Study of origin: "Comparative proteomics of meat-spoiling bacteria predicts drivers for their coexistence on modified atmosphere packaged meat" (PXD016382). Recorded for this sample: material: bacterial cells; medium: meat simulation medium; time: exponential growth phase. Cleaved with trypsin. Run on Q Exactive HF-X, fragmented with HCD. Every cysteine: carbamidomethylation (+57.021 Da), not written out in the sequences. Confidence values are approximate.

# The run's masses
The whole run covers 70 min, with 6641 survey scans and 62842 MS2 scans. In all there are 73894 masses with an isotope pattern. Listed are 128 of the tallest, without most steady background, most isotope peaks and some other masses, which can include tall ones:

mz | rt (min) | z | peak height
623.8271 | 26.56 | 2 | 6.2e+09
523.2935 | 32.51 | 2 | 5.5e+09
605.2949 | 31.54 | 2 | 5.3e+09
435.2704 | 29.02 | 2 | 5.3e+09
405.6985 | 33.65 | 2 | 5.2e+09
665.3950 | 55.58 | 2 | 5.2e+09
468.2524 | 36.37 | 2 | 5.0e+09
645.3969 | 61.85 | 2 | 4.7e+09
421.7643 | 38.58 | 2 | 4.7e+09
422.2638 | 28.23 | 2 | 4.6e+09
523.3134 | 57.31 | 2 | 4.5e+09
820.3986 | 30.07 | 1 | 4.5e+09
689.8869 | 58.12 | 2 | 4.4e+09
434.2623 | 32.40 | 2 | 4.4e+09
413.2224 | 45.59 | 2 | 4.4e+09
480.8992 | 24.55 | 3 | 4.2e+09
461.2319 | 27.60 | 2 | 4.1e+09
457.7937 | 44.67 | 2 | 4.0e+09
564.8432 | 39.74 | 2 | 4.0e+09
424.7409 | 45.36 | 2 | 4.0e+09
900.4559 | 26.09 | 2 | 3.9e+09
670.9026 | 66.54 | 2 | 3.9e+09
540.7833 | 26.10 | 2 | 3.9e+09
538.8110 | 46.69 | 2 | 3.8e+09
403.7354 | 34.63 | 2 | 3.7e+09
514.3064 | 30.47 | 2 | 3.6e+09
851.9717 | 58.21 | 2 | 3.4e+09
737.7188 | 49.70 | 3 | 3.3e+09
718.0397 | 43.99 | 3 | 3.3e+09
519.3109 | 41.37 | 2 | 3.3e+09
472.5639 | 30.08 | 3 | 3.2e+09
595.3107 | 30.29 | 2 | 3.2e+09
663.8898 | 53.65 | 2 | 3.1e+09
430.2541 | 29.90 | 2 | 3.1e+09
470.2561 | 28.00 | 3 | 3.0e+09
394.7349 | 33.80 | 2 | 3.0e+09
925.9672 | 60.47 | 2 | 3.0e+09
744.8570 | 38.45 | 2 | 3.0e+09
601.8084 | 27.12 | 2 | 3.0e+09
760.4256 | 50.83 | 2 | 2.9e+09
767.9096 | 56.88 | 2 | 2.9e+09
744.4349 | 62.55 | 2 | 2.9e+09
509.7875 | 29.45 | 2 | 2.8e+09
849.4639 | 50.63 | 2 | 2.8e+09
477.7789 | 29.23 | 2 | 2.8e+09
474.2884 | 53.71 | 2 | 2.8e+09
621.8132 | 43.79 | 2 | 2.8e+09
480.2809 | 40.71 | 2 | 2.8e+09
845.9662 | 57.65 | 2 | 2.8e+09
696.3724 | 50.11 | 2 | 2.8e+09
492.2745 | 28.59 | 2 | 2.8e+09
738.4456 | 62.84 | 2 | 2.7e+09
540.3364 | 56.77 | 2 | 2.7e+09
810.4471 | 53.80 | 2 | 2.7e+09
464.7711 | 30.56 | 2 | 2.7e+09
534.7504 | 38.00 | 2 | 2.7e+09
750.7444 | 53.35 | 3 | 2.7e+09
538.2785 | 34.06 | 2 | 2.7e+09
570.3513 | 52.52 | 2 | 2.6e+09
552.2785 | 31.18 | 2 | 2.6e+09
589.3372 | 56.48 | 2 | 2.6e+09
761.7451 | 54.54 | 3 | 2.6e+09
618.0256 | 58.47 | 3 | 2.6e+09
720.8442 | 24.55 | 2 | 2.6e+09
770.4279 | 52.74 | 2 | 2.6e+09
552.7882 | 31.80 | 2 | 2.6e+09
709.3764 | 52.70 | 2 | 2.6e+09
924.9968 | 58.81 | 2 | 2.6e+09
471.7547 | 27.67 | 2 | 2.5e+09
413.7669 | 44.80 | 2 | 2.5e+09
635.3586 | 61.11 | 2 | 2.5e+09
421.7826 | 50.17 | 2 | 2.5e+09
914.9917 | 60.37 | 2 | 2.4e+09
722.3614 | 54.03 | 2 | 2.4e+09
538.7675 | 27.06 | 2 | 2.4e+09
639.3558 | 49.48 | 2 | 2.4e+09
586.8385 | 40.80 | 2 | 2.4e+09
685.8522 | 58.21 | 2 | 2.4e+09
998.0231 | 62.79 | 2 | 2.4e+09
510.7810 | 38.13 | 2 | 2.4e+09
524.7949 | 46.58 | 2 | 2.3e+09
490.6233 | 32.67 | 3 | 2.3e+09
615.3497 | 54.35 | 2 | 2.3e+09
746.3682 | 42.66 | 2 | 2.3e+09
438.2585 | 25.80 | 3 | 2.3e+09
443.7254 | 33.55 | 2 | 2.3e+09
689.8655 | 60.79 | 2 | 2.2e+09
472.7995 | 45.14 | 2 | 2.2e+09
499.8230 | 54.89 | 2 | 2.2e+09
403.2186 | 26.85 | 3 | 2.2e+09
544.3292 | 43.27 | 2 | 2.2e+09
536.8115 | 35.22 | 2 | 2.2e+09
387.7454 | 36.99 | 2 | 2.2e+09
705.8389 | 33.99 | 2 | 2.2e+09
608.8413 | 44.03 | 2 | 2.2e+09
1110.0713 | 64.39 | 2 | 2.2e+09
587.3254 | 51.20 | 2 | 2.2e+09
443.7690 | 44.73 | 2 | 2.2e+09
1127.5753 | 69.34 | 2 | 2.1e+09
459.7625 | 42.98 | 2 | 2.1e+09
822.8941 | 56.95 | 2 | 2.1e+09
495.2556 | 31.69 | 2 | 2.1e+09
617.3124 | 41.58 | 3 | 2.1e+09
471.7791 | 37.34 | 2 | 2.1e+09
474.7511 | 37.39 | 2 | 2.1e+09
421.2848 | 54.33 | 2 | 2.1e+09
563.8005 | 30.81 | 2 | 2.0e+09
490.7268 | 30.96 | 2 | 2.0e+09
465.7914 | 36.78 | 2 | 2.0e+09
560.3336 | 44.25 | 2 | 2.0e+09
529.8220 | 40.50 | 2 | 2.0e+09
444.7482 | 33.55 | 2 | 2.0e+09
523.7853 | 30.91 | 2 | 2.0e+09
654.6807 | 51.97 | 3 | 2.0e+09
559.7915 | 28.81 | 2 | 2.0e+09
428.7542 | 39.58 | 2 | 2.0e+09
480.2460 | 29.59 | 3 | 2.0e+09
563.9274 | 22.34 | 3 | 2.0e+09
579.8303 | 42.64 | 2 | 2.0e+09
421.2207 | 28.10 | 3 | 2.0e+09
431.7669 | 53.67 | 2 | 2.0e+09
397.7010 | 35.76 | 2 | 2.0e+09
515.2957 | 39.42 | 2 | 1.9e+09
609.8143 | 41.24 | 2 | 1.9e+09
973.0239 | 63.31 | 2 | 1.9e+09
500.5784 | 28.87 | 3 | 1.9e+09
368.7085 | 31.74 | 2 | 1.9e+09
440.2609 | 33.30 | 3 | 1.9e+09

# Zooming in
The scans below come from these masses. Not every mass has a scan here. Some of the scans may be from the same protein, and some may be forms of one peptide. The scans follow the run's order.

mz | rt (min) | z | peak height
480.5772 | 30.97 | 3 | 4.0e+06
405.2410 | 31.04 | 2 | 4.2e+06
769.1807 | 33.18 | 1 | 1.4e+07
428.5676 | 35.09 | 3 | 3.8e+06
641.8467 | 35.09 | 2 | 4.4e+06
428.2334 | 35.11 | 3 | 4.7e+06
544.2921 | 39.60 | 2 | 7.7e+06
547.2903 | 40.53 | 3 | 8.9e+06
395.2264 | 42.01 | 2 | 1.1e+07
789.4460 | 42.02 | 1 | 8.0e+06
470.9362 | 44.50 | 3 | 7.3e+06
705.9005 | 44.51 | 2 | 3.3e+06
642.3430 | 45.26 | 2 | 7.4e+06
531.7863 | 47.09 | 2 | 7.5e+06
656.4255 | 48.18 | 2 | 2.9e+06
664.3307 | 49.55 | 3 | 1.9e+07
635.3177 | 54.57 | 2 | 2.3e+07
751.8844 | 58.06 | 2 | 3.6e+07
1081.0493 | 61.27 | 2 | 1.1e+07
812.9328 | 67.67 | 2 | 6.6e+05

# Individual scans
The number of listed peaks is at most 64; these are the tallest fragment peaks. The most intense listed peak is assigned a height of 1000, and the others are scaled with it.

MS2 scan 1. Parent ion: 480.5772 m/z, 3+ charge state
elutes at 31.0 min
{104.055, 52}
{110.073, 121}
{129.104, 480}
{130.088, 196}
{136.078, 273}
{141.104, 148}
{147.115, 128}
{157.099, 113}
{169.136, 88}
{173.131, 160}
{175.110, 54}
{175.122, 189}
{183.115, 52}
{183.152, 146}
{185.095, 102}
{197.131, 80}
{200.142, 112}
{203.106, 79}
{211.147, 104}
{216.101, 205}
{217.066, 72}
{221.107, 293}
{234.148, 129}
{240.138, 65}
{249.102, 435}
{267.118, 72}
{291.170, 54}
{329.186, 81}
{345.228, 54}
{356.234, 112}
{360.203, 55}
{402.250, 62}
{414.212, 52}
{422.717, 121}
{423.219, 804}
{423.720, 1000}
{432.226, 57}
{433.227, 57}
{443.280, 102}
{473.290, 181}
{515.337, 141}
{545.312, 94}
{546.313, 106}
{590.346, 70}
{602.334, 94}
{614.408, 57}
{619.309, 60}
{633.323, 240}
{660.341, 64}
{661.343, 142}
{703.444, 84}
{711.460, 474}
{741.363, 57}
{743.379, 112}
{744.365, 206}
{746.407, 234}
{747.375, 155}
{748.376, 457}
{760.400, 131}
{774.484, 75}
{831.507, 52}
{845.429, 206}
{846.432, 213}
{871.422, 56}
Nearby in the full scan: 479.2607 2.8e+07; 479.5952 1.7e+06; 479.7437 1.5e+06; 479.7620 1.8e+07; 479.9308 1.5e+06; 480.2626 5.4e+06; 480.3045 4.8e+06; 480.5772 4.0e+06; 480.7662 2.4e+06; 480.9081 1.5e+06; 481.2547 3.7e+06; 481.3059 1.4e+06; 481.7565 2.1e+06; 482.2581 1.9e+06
Putative peptide: M[Oxidation]NPQHTIEIGQR (probable)
Source protein: 23S rRNA (Uracil(1939)-C(5))-methyltransferase RlmD (rlmD, A0AAW9K162)
Identified fragments: 104.055 -> Imm-M, 110.073 -> Imm-H, 175.122 -> y1, 360.203 -> y3, 473.290 -> y4, 602.334 -> y5

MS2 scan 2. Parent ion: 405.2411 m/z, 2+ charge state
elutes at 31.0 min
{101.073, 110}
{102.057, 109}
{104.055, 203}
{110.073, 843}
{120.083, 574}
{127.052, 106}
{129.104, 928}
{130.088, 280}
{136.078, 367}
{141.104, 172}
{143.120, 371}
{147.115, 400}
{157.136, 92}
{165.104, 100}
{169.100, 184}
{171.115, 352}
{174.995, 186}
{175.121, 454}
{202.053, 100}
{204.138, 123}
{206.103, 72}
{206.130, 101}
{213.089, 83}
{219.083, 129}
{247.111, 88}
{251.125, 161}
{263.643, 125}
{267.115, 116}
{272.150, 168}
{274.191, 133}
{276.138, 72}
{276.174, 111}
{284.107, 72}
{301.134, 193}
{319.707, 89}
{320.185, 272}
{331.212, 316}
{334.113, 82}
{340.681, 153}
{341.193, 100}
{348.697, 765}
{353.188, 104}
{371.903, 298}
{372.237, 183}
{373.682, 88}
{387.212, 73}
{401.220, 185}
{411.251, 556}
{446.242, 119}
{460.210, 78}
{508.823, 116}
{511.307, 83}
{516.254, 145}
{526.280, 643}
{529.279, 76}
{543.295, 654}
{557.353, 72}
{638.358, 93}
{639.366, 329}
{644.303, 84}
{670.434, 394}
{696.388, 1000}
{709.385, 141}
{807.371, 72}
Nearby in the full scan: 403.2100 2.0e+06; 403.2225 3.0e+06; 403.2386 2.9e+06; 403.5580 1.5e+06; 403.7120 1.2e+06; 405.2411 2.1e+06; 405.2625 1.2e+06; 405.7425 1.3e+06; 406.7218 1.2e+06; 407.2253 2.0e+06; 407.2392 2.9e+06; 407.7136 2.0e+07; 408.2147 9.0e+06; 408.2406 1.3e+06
Putative peptide: LGLDHVR (confident)
Source protein: 23S rRNA (Uracil(1939)-C(5))-methyltransferase RlmD (rlmD, A0AAW9K162)
Identified fragments: 110.073 -> Imm-H, 143.120 -> a2, 171.115 -> b2, 175.121 -> y1, 263.643 -> y4^2+, 274.191 -> y2, 320.185 -> y5^2+, 348.697 -> y6^2+, 411.251 -> y3, 526.280 -> y4, 639.366 -> y5, 696.388 -> y6

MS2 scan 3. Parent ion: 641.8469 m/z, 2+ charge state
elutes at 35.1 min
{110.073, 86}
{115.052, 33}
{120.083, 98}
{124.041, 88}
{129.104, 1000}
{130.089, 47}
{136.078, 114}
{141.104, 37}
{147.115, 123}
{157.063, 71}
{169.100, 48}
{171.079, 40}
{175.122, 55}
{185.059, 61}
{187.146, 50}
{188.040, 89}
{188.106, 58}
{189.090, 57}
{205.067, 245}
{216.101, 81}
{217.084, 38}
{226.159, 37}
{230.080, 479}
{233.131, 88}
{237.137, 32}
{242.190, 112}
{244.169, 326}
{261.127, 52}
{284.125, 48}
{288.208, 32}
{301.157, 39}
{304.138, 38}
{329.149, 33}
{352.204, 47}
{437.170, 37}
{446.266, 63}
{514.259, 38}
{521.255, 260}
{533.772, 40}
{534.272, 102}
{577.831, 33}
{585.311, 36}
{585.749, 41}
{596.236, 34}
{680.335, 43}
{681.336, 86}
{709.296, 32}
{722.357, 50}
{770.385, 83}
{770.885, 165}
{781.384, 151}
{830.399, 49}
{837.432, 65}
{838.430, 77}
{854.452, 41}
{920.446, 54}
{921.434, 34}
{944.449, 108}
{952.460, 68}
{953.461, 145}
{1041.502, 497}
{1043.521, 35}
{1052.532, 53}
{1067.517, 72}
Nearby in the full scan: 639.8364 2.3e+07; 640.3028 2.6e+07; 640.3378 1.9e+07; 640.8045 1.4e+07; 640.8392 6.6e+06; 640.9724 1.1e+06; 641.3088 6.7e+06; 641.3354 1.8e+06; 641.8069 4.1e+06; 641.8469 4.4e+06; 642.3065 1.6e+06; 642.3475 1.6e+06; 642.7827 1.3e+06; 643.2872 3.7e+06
Putative peptide: LKPYGYDEGIK (confident)
Source protein: Response regulator transcription factor (RAK27_10185, A0AAW9K3F2)
Identified fragments: 129.104 -> y1-H2O, 130.089 -> y1-NH3, 136.078 -> Imm-Y, 147.115 -> y1, 242.190 -> b2, 446.266 -> y4, 521.255 -> y9^2+, 781.384 -> y7, 837.432 -> b7, 944.449 -> y8, 1041.502 -> y9

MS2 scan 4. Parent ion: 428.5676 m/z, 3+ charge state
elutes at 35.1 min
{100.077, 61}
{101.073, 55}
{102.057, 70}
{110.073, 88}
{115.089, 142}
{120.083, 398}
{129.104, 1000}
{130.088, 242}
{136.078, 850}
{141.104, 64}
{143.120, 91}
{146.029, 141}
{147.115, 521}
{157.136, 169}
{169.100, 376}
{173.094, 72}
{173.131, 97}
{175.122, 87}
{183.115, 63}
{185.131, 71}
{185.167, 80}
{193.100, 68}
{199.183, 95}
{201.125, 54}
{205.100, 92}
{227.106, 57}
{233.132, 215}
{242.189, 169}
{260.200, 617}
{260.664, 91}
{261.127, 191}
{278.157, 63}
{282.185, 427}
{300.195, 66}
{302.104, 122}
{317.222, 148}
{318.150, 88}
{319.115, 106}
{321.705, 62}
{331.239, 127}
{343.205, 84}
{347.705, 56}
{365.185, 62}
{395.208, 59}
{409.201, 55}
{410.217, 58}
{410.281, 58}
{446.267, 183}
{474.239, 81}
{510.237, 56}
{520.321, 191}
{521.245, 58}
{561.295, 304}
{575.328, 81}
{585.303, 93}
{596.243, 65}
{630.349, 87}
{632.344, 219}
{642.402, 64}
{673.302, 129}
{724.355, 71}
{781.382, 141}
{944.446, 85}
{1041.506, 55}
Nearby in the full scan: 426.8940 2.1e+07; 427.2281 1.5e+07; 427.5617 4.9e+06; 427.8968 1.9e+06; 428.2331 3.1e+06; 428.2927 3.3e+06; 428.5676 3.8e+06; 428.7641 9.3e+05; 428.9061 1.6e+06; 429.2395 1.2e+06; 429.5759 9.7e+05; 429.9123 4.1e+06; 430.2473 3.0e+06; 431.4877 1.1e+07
Putative peptide: LKPYGYDEGIK via the M+1 peak (confident)
Source protein: Response regulator transcription factor (RAK27_10185, A0AAW9K3F2)
Identified fragments: 102.057 -> Imm-E, 129.104 -> y1-H2O, 130.088 -> y1-NH3, 136.078 -> Imm-Y, 147.115 -> y1, 242.189 -> b2, 260.200 -> y2, 300.195 -> y3-NH3, 302.104 -> internal DEG, 317.222 -> y3, 318.150 -> internal PYG, 446.267 -> y4, 561.295 -> y5, 585.303 -> y10^2+, 596.243 -> internal PYGYD, 724.355 -> y6, 781.382 -> y7, 944.446 -> y8, 1041.506 -> y9

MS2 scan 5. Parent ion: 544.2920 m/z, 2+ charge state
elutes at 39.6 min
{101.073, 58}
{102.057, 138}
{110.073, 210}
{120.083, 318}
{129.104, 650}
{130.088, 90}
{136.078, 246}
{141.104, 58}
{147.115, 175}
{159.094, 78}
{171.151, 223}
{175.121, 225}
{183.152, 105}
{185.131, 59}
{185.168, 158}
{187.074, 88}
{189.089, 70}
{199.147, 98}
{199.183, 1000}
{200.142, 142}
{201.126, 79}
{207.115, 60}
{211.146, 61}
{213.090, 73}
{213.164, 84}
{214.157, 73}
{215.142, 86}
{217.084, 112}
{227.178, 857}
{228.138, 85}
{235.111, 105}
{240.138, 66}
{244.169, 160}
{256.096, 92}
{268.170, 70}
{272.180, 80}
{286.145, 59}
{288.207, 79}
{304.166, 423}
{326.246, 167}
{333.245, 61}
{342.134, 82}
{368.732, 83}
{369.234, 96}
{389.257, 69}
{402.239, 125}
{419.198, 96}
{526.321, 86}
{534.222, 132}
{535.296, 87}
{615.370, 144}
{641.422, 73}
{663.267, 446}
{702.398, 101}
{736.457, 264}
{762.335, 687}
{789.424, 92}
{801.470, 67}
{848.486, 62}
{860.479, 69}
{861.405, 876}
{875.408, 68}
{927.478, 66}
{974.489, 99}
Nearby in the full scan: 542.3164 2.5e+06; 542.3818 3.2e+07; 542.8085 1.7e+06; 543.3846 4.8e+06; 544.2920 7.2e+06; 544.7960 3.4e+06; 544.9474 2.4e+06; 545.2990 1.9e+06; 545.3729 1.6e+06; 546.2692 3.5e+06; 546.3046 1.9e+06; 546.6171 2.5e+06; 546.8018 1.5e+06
Putative peptide: LLVVEDDER (confident)
Source protein: Response regulator transcription factor (RAK27_10185, A0AAW9K3F2)
Identified fragments: 102.057 -> Imm-E, 171.151 -> internal VV-CO, 175.121 -> y1, 185.168 -> internal LV-CO, 199.147 -> internal VV, 199.183 -> a2, 213.164 -> internal LV, 227.178 -> b2, 304.166 -> y2, 326.246 -> b3, 419.198 -> y3, 534.222 -> y4, 663.267 -> y5, 762.335 -> y6, 861.405 -> y7, 974.489 -> y8

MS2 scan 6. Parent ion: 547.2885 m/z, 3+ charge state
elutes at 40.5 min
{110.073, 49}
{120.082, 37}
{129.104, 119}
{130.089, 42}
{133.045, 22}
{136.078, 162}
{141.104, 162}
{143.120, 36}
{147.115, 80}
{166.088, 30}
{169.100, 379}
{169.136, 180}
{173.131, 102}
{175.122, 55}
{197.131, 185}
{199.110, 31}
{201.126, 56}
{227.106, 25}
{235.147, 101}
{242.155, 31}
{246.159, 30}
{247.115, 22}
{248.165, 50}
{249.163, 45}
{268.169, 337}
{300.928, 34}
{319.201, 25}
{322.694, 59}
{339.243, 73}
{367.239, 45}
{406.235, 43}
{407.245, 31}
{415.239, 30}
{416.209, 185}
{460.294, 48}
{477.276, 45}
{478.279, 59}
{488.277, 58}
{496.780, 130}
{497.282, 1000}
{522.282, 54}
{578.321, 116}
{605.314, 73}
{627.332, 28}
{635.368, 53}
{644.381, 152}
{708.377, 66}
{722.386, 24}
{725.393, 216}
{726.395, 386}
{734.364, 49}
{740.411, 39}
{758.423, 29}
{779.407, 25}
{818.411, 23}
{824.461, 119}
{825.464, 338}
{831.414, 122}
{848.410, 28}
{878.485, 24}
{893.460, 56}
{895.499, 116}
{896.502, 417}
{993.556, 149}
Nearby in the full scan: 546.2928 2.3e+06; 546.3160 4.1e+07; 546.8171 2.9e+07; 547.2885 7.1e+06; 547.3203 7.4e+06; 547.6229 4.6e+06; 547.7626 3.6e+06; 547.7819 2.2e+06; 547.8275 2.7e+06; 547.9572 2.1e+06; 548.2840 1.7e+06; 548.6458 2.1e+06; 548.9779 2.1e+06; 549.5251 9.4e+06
Putative peptide: KMVYISCNPSTLAR (probable)
Source protein: 23S rRNA (Uracil(1939)-C(5))-methyltransferase RlmD (rlmD, A0AAW9K162)
Identified fragments: 133.045 -> Imm-C(cam), 136.078 -> Imm-Y, 175.122 -> y1, 246.159 -> y2, 322.694 -> y6^2+, 460.294 -> y4, 522.282 -> b4, 635.368 -> b5, 644.381 -> y6, 740.411 -> y7-H2O, 758.423 -> y7
Apparently also in the isolation window: VPAVFTASATK [z=2] - 147.115 -> y1, 197.131 -> b2, 248.165 -> y2, 268.169 -> b3, 319.201 -> y3, 367.239 -> b4, 406.235 -> y4, 477.276 -> y5, 578.321 -> y6, 725.393 -> y7, 824.461 -> y8, 895.499 -> y9

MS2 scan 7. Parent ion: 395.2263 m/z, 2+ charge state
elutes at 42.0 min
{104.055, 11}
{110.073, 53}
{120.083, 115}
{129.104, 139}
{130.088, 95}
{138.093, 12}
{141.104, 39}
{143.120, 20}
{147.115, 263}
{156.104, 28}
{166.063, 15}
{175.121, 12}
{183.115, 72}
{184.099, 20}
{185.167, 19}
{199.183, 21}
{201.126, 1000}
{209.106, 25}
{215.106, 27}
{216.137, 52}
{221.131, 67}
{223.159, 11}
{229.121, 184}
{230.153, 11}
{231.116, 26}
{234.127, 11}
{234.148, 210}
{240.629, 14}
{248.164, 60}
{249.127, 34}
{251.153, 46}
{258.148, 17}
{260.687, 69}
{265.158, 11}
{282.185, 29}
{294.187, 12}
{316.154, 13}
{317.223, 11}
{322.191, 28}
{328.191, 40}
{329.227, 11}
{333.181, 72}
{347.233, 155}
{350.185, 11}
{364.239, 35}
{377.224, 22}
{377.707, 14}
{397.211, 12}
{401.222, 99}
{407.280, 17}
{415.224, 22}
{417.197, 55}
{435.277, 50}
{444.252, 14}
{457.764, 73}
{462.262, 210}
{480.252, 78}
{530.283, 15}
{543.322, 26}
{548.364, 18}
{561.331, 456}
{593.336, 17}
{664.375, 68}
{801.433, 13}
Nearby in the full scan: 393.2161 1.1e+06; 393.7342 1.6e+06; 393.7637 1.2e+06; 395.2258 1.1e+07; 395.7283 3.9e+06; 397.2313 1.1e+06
Putative peptide: DLVDLSK (probable)
Source protein: 23S rRNA (Uracil(1939)-C(5))-methyltransferase RlmD (rlmD, A0AAW9K162)
Identified fragments: 129.104 -> y1-H2O, 130.088 -> y1-NH3, 147.115 -> y1, 201.126 -> a2, 215.106 -> internal VD, 216.137 -> y2-H2O, 229.121 -> b2, 234.148 -> y2, 316.154 -> internal DLS, 328.191 -> b3, 347.233 -> y3, 415.224 -> internal VDLS, 444.252 -> y4-H2O, 462.262 -> y4, 543.322 -> y5-H2O, 561.331 -> y5

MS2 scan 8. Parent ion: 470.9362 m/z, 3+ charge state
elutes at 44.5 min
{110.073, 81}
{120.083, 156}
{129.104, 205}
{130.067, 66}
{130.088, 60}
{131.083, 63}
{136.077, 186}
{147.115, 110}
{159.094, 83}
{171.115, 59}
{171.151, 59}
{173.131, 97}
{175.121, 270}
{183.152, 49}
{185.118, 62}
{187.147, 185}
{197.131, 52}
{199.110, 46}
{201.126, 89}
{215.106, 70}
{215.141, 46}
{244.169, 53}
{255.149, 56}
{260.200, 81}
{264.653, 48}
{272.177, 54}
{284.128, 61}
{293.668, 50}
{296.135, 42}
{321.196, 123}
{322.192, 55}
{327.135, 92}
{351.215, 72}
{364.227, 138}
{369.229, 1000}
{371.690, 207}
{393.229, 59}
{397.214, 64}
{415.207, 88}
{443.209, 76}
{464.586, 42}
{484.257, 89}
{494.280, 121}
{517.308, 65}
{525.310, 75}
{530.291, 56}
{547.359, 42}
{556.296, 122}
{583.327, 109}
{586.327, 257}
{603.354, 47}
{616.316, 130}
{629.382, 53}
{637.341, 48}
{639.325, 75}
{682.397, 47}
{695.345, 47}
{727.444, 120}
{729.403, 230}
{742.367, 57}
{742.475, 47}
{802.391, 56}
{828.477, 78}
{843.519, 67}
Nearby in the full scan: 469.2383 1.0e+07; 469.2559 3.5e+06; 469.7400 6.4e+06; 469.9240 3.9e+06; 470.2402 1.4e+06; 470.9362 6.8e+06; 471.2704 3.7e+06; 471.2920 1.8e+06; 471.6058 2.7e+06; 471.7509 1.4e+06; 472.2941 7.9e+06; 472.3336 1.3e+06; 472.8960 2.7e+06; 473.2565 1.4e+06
Putative peptide: GFKPDALVVDPPR (confident)
Source protein: 23S rRNA (Uracil(1939)-C(5))-methyltransferase RlmD (rlmD, A0AAW9K162)
Identified fragments: 120.083 -> Imm-F, 175.121 -> y1, 185.118 -> y3^2+, 255.149 -> y2-NH3, 272.177 -> y2, 284.128 -> internal PDA, 369.229 -> y3, 397.214 -> internal PDAL, 484.257 -> y4, 583.327 -> y5, 616.316 -> b6, 682.397 -> y6, 729.403 -> b7, 828.477 -> b8

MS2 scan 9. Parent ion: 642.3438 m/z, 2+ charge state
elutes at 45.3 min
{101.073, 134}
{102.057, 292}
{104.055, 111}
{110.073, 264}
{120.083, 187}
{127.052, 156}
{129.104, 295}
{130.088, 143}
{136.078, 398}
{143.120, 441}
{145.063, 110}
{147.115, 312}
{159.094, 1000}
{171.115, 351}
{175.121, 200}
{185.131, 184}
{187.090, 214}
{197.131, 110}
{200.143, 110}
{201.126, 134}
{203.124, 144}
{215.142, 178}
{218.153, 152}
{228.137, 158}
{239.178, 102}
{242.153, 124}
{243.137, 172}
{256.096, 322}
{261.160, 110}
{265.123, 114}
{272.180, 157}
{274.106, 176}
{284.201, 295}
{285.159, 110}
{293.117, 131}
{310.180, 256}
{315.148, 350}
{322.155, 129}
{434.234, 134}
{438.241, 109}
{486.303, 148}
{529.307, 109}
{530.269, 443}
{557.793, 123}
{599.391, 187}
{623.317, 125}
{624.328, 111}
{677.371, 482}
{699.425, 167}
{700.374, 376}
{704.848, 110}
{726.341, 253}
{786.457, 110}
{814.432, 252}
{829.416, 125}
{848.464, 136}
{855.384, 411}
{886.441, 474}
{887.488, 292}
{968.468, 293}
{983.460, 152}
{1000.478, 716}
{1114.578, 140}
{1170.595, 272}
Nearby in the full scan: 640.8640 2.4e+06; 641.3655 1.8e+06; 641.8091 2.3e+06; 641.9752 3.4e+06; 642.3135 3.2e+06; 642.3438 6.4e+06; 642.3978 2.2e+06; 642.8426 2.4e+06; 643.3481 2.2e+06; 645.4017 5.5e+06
Putative peptide: LGINGEGIGYYK (confident)
Source protein: 23S rRNA (Uracil(1939)-C(5))-methyltransferase RlmD (rlmD, A0AAW9K162)
Identified fragments: 102.057 -> Imm-E, 129.104 -> y1-H2O, 130.088 -> y1-NH3, 136.078 -> Imm-Y, 143.120 -> a2, 147.115 -> y1, 171.115 -> b2, 228.137 -> internal GIG, 284.201 -> b3, 285.159 -> internal GIN, 310.180 -> y2, 438.241 -> b5-NH3, 530.269 -> y4, 623.317 -> b7-H2O, 700.374 -> y6, 829.416 -> y7, 886.441 -> y8, 983.460 -> y9-NH3, 1000.478 -> y9, 1170.595 -> y11
Apparently also in the isolation window: GSELEYMTAQHPLYER [z=3] - 145.063 -> b2, 175.121 -> y1, 274.106 -> b3, 677.371 -> y5, 814.432 -> y6, 1114.578 -> y9

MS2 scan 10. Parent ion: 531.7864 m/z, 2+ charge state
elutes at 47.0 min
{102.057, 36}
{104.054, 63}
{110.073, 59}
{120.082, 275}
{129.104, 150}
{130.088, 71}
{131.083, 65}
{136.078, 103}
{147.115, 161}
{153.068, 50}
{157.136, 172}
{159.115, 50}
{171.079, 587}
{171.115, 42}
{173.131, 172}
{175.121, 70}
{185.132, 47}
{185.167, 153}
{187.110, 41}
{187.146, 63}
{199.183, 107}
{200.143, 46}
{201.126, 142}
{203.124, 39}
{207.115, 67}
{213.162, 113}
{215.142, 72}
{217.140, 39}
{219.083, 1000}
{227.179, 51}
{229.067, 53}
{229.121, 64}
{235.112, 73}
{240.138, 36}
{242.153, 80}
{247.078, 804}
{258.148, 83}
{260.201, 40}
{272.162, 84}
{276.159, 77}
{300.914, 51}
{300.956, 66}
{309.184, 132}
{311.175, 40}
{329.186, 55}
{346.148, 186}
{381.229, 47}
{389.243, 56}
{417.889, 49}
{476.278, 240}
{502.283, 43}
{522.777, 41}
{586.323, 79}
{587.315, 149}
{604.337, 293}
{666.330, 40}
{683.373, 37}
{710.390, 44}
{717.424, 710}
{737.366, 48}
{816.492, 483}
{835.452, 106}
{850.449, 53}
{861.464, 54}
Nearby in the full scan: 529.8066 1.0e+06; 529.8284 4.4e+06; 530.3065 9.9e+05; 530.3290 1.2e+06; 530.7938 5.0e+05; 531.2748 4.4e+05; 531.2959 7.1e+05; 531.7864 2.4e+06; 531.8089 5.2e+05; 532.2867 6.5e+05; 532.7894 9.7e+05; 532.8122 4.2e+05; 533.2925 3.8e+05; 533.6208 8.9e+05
Putative peptide: DMVLQSLEK (confident)
Source protein: 23S rRNA (Uracil(1939)-C(5))-methyltransferase RlmD (rlmD, A0AAW9K162)
Identified fragments: 102.057 -> Imm-E, 104.054 -> Imm-M, 129.104 -> y1-H2O, 130.088 -> y1-NH3, 147.115 -> y1, 173.131 -> internal SL-CO, 185.167 -> internal VL-CO, 201.126 -> internal SL, 213.162 -> internal VL, 219.083 -> a2, 229.067 -> b2-H2O, 242.153 -> internal LQ, 247.078 -> b2, 258.148 -> y2-H2O, 276.159 -> y2, 311.175 -> internal LQS-H2O, 329.186 -> internal LQS, 346.148 -> b3, 389.243 -> y3, 476.278 -> y4, 522.777 -> parent-H2O^2+, 586.323 -> y5-H2O, 587.315 -> y5-NH3, 604.337 -> y5, 717.424 -> y6, 816.492 -> y7

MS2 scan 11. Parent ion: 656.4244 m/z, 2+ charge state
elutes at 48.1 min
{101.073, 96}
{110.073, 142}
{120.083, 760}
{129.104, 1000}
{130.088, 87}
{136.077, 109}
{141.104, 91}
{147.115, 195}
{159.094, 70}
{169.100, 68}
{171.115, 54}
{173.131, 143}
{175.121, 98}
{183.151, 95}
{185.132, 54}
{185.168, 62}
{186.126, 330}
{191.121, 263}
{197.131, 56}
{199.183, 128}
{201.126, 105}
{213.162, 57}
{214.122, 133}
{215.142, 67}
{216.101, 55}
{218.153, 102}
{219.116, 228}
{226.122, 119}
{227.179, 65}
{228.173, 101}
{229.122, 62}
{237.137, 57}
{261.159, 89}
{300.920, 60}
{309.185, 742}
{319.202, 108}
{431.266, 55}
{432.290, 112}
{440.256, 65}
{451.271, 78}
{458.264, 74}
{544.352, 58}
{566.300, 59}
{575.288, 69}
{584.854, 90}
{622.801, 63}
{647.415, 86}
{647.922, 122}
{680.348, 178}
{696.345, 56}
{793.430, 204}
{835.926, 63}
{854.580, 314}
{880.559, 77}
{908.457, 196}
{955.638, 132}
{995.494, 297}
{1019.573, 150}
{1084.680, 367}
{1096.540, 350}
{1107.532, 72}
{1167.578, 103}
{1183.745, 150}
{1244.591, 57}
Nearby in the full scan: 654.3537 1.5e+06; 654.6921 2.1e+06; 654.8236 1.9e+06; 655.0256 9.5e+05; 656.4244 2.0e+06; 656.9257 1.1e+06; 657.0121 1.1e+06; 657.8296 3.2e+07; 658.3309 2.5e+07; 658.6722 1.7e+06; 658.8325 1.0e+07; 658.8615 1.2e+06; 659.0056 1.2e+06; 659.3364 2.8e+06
Putative peptide: KVETPVLILTAK (confident)
Source protein: Response regulator transcription factor (RAK27_10185, A0AAW9K3F2)
Identified fragments: 129.104 -> y1-H2O, 130.088 -> y1-NH3, 147.115 -> y1, 201.126 -> y2-NH3, 218.153 -> y2, 228.173 -> b2, 319.202 -> y3, 432.290 -> y4, 440.256 -> b4-H2O, 458.264 -> b4, 647.415 -> parent-H2O^2+, 647.922 -> parent-H2O^2+ M+1, 854.580 -> y8, 880.559 -> b8, 955.638 -> y9, 1084.680 -> y10, 1183.745 -> y11

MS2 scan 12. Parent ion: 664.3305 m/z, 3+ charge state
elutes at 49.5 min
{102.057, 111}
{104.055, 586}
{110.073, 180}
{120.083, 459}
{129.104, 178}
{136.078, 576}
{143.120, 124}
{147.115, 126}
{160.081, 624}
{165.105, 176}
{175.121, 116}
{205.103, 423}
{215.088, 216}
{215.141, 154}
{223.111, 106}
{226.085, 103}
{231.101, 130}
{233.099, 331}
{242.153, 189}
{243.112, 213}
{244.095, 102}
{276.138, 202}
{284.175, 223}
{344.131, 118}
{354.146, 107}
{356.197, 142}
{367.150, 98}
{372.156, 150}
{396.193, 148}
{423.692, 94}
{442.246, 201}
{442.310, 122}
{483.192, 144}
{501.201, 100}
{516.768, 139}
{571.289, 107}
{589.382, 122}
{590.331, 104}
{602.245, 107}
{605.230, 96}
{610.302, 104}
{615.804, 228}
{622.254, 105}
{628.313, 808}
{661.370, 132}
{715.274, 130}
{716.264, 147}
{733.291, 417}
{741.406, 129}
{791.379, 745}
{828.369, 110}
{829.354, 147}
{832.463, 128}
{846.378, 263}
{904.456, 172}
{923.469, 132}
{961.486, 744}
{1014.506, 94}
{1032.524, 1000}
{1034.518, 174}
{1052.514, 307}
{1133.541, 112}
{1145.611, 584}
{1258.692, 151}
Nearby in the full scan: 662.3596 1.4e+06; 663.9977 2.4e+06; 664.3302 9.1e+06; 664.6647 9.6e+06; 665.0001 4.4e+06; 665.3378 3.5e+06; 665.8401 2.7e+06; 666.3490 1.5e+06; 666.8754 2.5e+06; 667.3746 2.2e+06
Putative peptide: MTEENQIIAGLYGEGTHK (confident)
Source protein: 23S rRNA (Uracil(1939)-C(5))-methyltransferase RlmD (rlmD, A0AAW9K162)
Identified fragments: 102.057 -> Imm-E, 104.055 -> Imm-M, 110.073 -> Imm-H, 129.104 -> y1-H2O, 136.078 -> Imm-Y, 147.115 -> y1, 205.103 -> a2, 215.088 -> b2-H2O, 226.085 -> internal EN-H2O, 231.101 -> internal TE, 233.099 -> b2, 242.153 -> internal QI, 243.112 -> internal NQ, 244.095 -> internal EN, 284.175 -> y2, 344.131 -> b3-H2O, 354.146 -> internal ENQ-H2O, 356.197 -> internal NQI, 372.156 -> internal ENQ, 396.193 -> y7^2+, 442.246 -> y4, 501.201 -> internal EENQ, 516.768 -> y10^2+, 571.289 -> y5, 605.230 -> b5, 610.302 -> y6-H2O, 628.313 -> y6, 715.274 -> b6-H2O, 716.264 -> b6-NH3, 733.291 -> b6, 791.379 -> y7, 828.369 -> b7-H2O, 829.354 -> b7-NH3, 846.378 -> b7, 904.456 -> y8, 961.486 -> y9, 1014.506 -> y10-H2O, 1032.524 -> y10, 1145.611 -> y11, 1258.692 -> y12
Apparently also in the isolation window: FQEDFAAAATTR [z=2] - 175.121 -> y1, 276.138 -> b2, 590.331 -> y6, 661.370 -> y7, 923.469 -> y9, 1052.514 -> y10

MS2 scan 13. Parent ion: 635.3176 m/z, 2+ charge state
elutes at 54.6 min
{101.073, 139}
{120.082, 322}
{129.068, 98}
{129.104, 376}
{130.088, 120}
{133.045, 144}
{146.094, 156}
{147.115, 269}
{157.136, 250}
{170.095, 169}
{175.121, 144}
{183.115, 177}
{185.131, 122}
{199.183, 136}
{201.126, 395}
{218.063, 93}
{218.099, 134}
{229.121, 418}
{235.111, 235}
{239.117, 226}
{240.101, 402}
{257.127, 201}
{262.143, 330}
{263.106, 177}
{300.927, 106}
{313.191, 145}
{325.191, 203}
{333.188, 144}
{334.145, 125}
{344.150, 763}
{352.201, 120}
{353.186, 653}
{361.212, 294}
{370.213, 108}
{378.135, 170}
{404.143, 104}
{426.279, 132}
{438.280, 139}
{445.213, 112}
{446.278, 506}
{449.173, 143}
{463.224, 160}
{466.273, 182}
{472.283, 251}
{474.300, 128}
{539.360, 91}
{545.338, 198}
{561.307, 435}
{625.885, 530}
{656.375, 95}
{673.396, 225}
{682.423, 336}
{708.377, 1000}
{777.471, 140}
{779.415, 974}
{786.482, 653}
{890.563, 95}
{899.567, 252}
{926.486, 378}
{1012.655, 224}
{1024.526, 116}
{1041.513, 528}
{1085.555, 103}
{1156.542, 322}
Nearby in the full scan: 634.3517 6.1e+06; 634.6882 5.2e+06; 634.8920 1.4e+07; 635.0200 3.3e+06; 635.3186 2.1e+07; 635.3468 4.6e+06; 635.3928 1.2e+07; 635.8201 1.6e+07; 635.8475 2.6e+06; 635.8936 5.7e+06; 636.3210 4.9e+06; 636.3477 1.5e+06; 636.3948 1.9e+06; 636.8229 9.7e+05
Putative peptide: LDDFAFDLSAR (confident)
Source protein: 23S rRNA (Uracil(1939)-C(5))-methyltransferase RlmD (rlmD, A0AAW9K162)
Identified fragments: 120.082 -> Imm-F, 175.121 -> y1, 201.126 -> a2, 229.121 -> b2, 334.145 -> internal DFA, 344.150 -> b3, 378.135 -> internal DDF, 446.278 -> y4, 449.173 -> internal DDFA, 463.224 -> internal FDLS, 561.307 -> y5, 708.377 -> y6, 779.415 -> y7, 926.486 -> y8, 1041.513 -> y9, 1156.542 -> y10
Apparently also in the isolation window: QQLILQAIVDK [z=2] - 147.115 -> y1, 257.127 -> b2, 262.143 -> y2, 361.212 -> y3, 370.213 -> b3, 474.300 -> y4, 545.338 -> y5, 673.396 -> y6, 786.482 -> y7, 899.567 -> y8, 1012.655 -> y9

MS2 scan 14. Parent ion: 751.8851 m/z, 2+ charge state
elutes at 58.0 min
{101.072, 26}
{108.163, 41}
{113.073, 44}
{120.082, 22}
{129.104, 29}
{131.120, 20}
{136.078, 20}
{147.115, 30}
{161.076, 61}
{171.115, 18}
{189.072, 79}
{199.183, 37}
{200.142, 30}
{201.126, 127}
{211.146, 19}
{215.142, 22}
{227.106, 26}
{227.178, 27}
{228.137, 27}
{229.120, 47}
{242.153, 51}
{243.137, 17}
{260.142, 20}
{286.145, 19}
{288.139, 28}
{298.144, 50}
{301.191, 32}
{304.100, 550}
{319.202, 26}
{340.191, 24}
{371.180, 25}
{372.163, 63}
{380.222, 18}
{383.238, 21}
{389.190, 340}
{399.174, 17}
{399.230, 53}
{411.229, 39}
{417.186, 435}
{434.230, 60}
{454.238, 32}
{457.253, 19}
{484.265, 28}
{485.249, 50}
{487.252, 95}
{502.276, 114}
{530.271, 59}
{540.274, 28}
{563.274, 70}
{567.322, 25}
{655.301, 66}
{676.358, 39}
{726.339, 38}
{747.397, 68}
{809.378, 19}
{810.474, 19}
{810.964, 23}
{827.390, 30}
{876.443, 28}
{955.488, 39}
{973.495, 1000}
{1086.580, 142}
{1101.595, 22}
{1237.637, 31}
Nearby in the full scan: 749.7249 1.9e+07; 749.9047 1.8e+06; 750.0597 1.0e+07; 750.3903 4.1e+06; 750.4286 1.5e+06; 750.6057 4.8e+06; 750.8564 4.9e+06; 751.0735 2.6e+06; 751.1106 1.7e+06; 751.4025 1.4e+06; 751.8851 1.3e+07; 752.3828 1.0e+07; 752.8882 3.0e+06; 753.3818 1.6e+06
Putative peptide: GMDIIPEAIEDATK (confident)
Source protein: 23S rRNA (Uracil(1939)-C(5))-methyltransferase RlmD (rlmD, A0AAW9K162)
Identified fragments: 129.104 -> y1-H2O, 147.115 -> y1, 161.076 -> a2, 189.072 -> b2, 199.183 -> internal II-CO, 201.126 -> internal DI-CO, 211.146 -> internal IP, 215.142 -> internal IE-CO, 227.106 -> internal PE, 227.178 -> internal II, 229.120 -> internal DI, 243.137 -> internal IE, 298.144 -> internal PEA, 301.191 -> y3-H2O, 304.100 -> b3, 319.202 -> y3, 340.191 -> internal IPE, 389.190 -> a4, 399.174 -> b4-H2O, 411.229 -> internal IPEA, 417.186 -> b4, 434.230 -> y4, 487.252 -> y9^2+, 502.276 -> a5, 530.271 -> b5, 540.274 -> internal PEAIE, 563.274 -> y5, 655.301 -> internal PEAIED, 676.358 -> y6, 747.397 -> y7, 876.443 -> y8, 955.488 -> y9-H2O, 973.495 -> y9, 1086.580 -> y10

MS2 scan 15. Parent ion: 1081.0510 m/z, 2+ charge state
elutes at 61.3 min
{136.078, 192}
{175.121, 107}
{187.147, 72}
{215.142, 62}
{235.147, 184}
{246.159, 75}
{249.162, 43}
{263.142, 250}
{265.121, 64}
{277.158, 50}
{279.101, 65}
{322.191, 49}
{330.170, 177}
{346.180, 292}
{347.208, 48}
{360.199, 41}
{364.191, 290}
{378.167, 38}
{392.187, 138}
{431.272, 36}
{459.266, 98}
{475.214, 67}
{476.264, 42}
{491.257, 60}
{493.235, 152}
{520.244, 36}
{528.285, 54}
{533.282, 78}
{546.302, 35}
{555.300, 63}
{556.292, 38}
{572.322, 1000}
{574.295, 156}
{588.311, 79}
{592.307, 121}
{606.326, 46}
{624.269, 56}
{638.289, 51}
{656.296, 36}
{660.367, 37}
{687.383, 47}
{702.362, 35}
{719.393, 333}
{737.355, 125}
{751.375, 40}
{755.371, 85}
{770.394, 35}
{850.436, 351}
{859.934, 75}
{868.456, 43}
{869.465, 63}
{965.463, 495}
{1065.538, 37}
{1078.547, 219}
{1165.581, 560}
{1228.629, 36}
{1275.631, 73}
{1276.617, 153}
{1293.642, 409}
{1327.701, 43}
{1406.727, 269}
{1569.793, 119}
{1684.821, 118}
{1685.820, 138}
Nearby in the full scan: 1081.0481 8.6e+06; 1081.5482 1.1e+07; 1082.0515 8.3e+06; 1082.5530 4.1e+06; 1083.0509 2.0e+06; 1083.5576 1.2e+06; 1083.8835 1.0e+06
Putative peptide: VYTIDYLQSIDMFPQTAR (confident)
Source protein: 23S rRNA (Uracil(1939)-C(5))-methyltransferase RlmD (rlmD, A0AAW9K162)
Identified fragments: 136.078 -> Imm-Y, 175.121 -> y1, 187.147 -> internal TI-CO, 215.142 -> internal TI, 235.147 -> a2, 246.159 -> y2, 249.162 -> internal YL-CO, 263.142 -> b2, 265.121 -> internal YT, 277.158 -> internal YL, 279.101 -> internal DY, 330.170 -> internal TID, 346.180 -> b3-H2O, 347.208 -> y3, 364.191 -> b3, 392.187 -> internal IDY, 459.266 -> b4-H2O, 493.235 -> internal YTID, 520.244 -> internal DYLQ, 555.300 -> y5-NH3, 572.322 -> y5, 574.295 -> b5-H2O, 592.307 -> b5, 702.362 -> y6-NH3, 719.393 -> y6, 737.355 -> b6-H2O, 755.371 -> b6, 850.436 -> y7, 868.456 -> b7, 965.463 -> y8, 1065.538 -> b9-H2O, 1078.547 -> y9, 1165.581 -> y10, 1275.631 -> y11-H2O, 1276.617 -> y11-NH3, 1293.642 -> y11, 1406.727 -> y12, 1569.793 -> y13, 1684.821 -> y14, 1685.820 -> y14 M+1

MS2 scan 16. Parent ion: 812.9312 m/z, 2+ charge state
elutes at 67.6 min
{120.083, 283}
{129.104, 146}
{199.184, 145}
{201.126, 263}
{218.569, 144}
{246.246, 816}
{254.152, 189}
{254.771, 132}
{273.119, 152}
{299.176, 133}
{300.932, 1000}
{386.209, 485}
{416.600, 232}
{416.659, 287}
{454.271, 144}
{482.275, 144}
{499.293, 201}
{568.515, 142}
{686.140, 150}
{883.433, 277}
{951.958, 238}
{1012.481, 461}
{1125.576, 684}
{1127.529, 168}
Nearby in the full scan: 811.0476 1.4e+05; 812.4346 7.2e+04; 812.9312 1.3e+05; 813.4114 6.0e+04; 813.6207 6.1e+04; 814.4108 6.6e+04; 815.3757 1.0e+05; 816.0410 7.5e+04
Putative peptide: LSANIIEMTEDFLK via the M+1 peak (probable)
Source protein: Response regulator transcription factor (RAK27_10185, A0AAW9K3F2)
Identified fragments: 120.083 -> Imm-F, 129.104 -> y1-H2O, 201.126 -> b2, 254.152 -> b3-H2O, 299.176 -> internal ANI, 386.209 -> b4, 499.293 -> b5, 883.433 -> y7, 1012.481 -> y8, 1125.576 -> y9

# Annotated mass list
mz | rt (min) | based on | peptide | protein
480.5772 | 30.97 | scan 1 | M[Oxidation]NPQHTIEIGQR | rlmD
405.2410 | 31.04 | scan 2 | LGLDHVR | rlmD
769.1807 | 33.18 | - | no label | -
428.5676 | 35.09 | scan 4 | LKPYGYDEGIK via the M+1 peak | Response regulator transcription factor (A0AAW9K3F2)
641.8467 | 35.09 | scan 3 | LKPYGYDEGIK | Response regulator transcription factor (A0AAW9K3F2)
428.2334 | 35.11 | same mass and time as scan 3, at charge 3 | LKPYGYDEGIK | Response regulator transcription factor (A0AAW9K3F2)
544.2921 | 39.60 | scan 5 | LLVVEDDER | Response regulator transcription factor (A0AAW9K3F2)
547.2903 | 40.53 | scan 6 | KMVYISCNPSTLAR | rlmD
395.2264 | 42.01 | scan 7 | DLVDLSK | rlmD
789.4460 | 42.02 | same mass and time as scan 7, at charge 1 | DLVDLSK | rlmD
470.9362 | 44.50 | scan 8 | GFKPDALVVDPPR | rlmD
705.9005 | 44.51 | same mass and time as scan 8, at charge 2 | GFKPDALVVDPPR | rlmD
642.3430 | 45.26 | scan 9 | LGINGEGIGYYK | rlmD
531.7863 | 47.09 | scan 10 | DMVLQSLEK | rlmD
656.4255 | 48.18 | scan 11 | KVETPVLILTAK | Response regulator transcription factor (A0AAW9K3F2)
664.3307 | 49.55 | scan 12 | MTEENQIIAGLYGEGTHK | rlmD
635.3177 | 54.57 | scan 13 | LDDFAFDLSAR | rlmD
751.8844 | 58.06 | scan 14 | GMDIIPEAIEDATK | rlmD
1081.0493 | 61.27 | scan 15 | VYTIDYLQSIDMFPQTAR | rlmD
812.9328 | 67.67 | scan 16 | LSANIIEMTEDFLK via the M+1 peak | Response regulator transcription factor (A0AAW9K3F2)

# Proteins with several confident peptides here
- Scans 1, 2, 6, 7, 8, 9, 10, 12, 13, 14 and 15: 11 peptides of 23S rRNA (Uracil(1939)-C(5))-methyltransferase RlmD (rlmD, A0AAW9K162). These scans cover residues 1-12, 20-31, 102-110, 143-160, 277-287, 339-352, 357-363, 380-392 and 410-448 of its 458 residues.
- Scans 3, 4, 5, 11 and 16: 4 peptides of Response regulator transcription factor (RAK27_10185, A0AAW9K3F2). These scans cover residues 4-26, 70-81 and 202-212 of its 227 residues.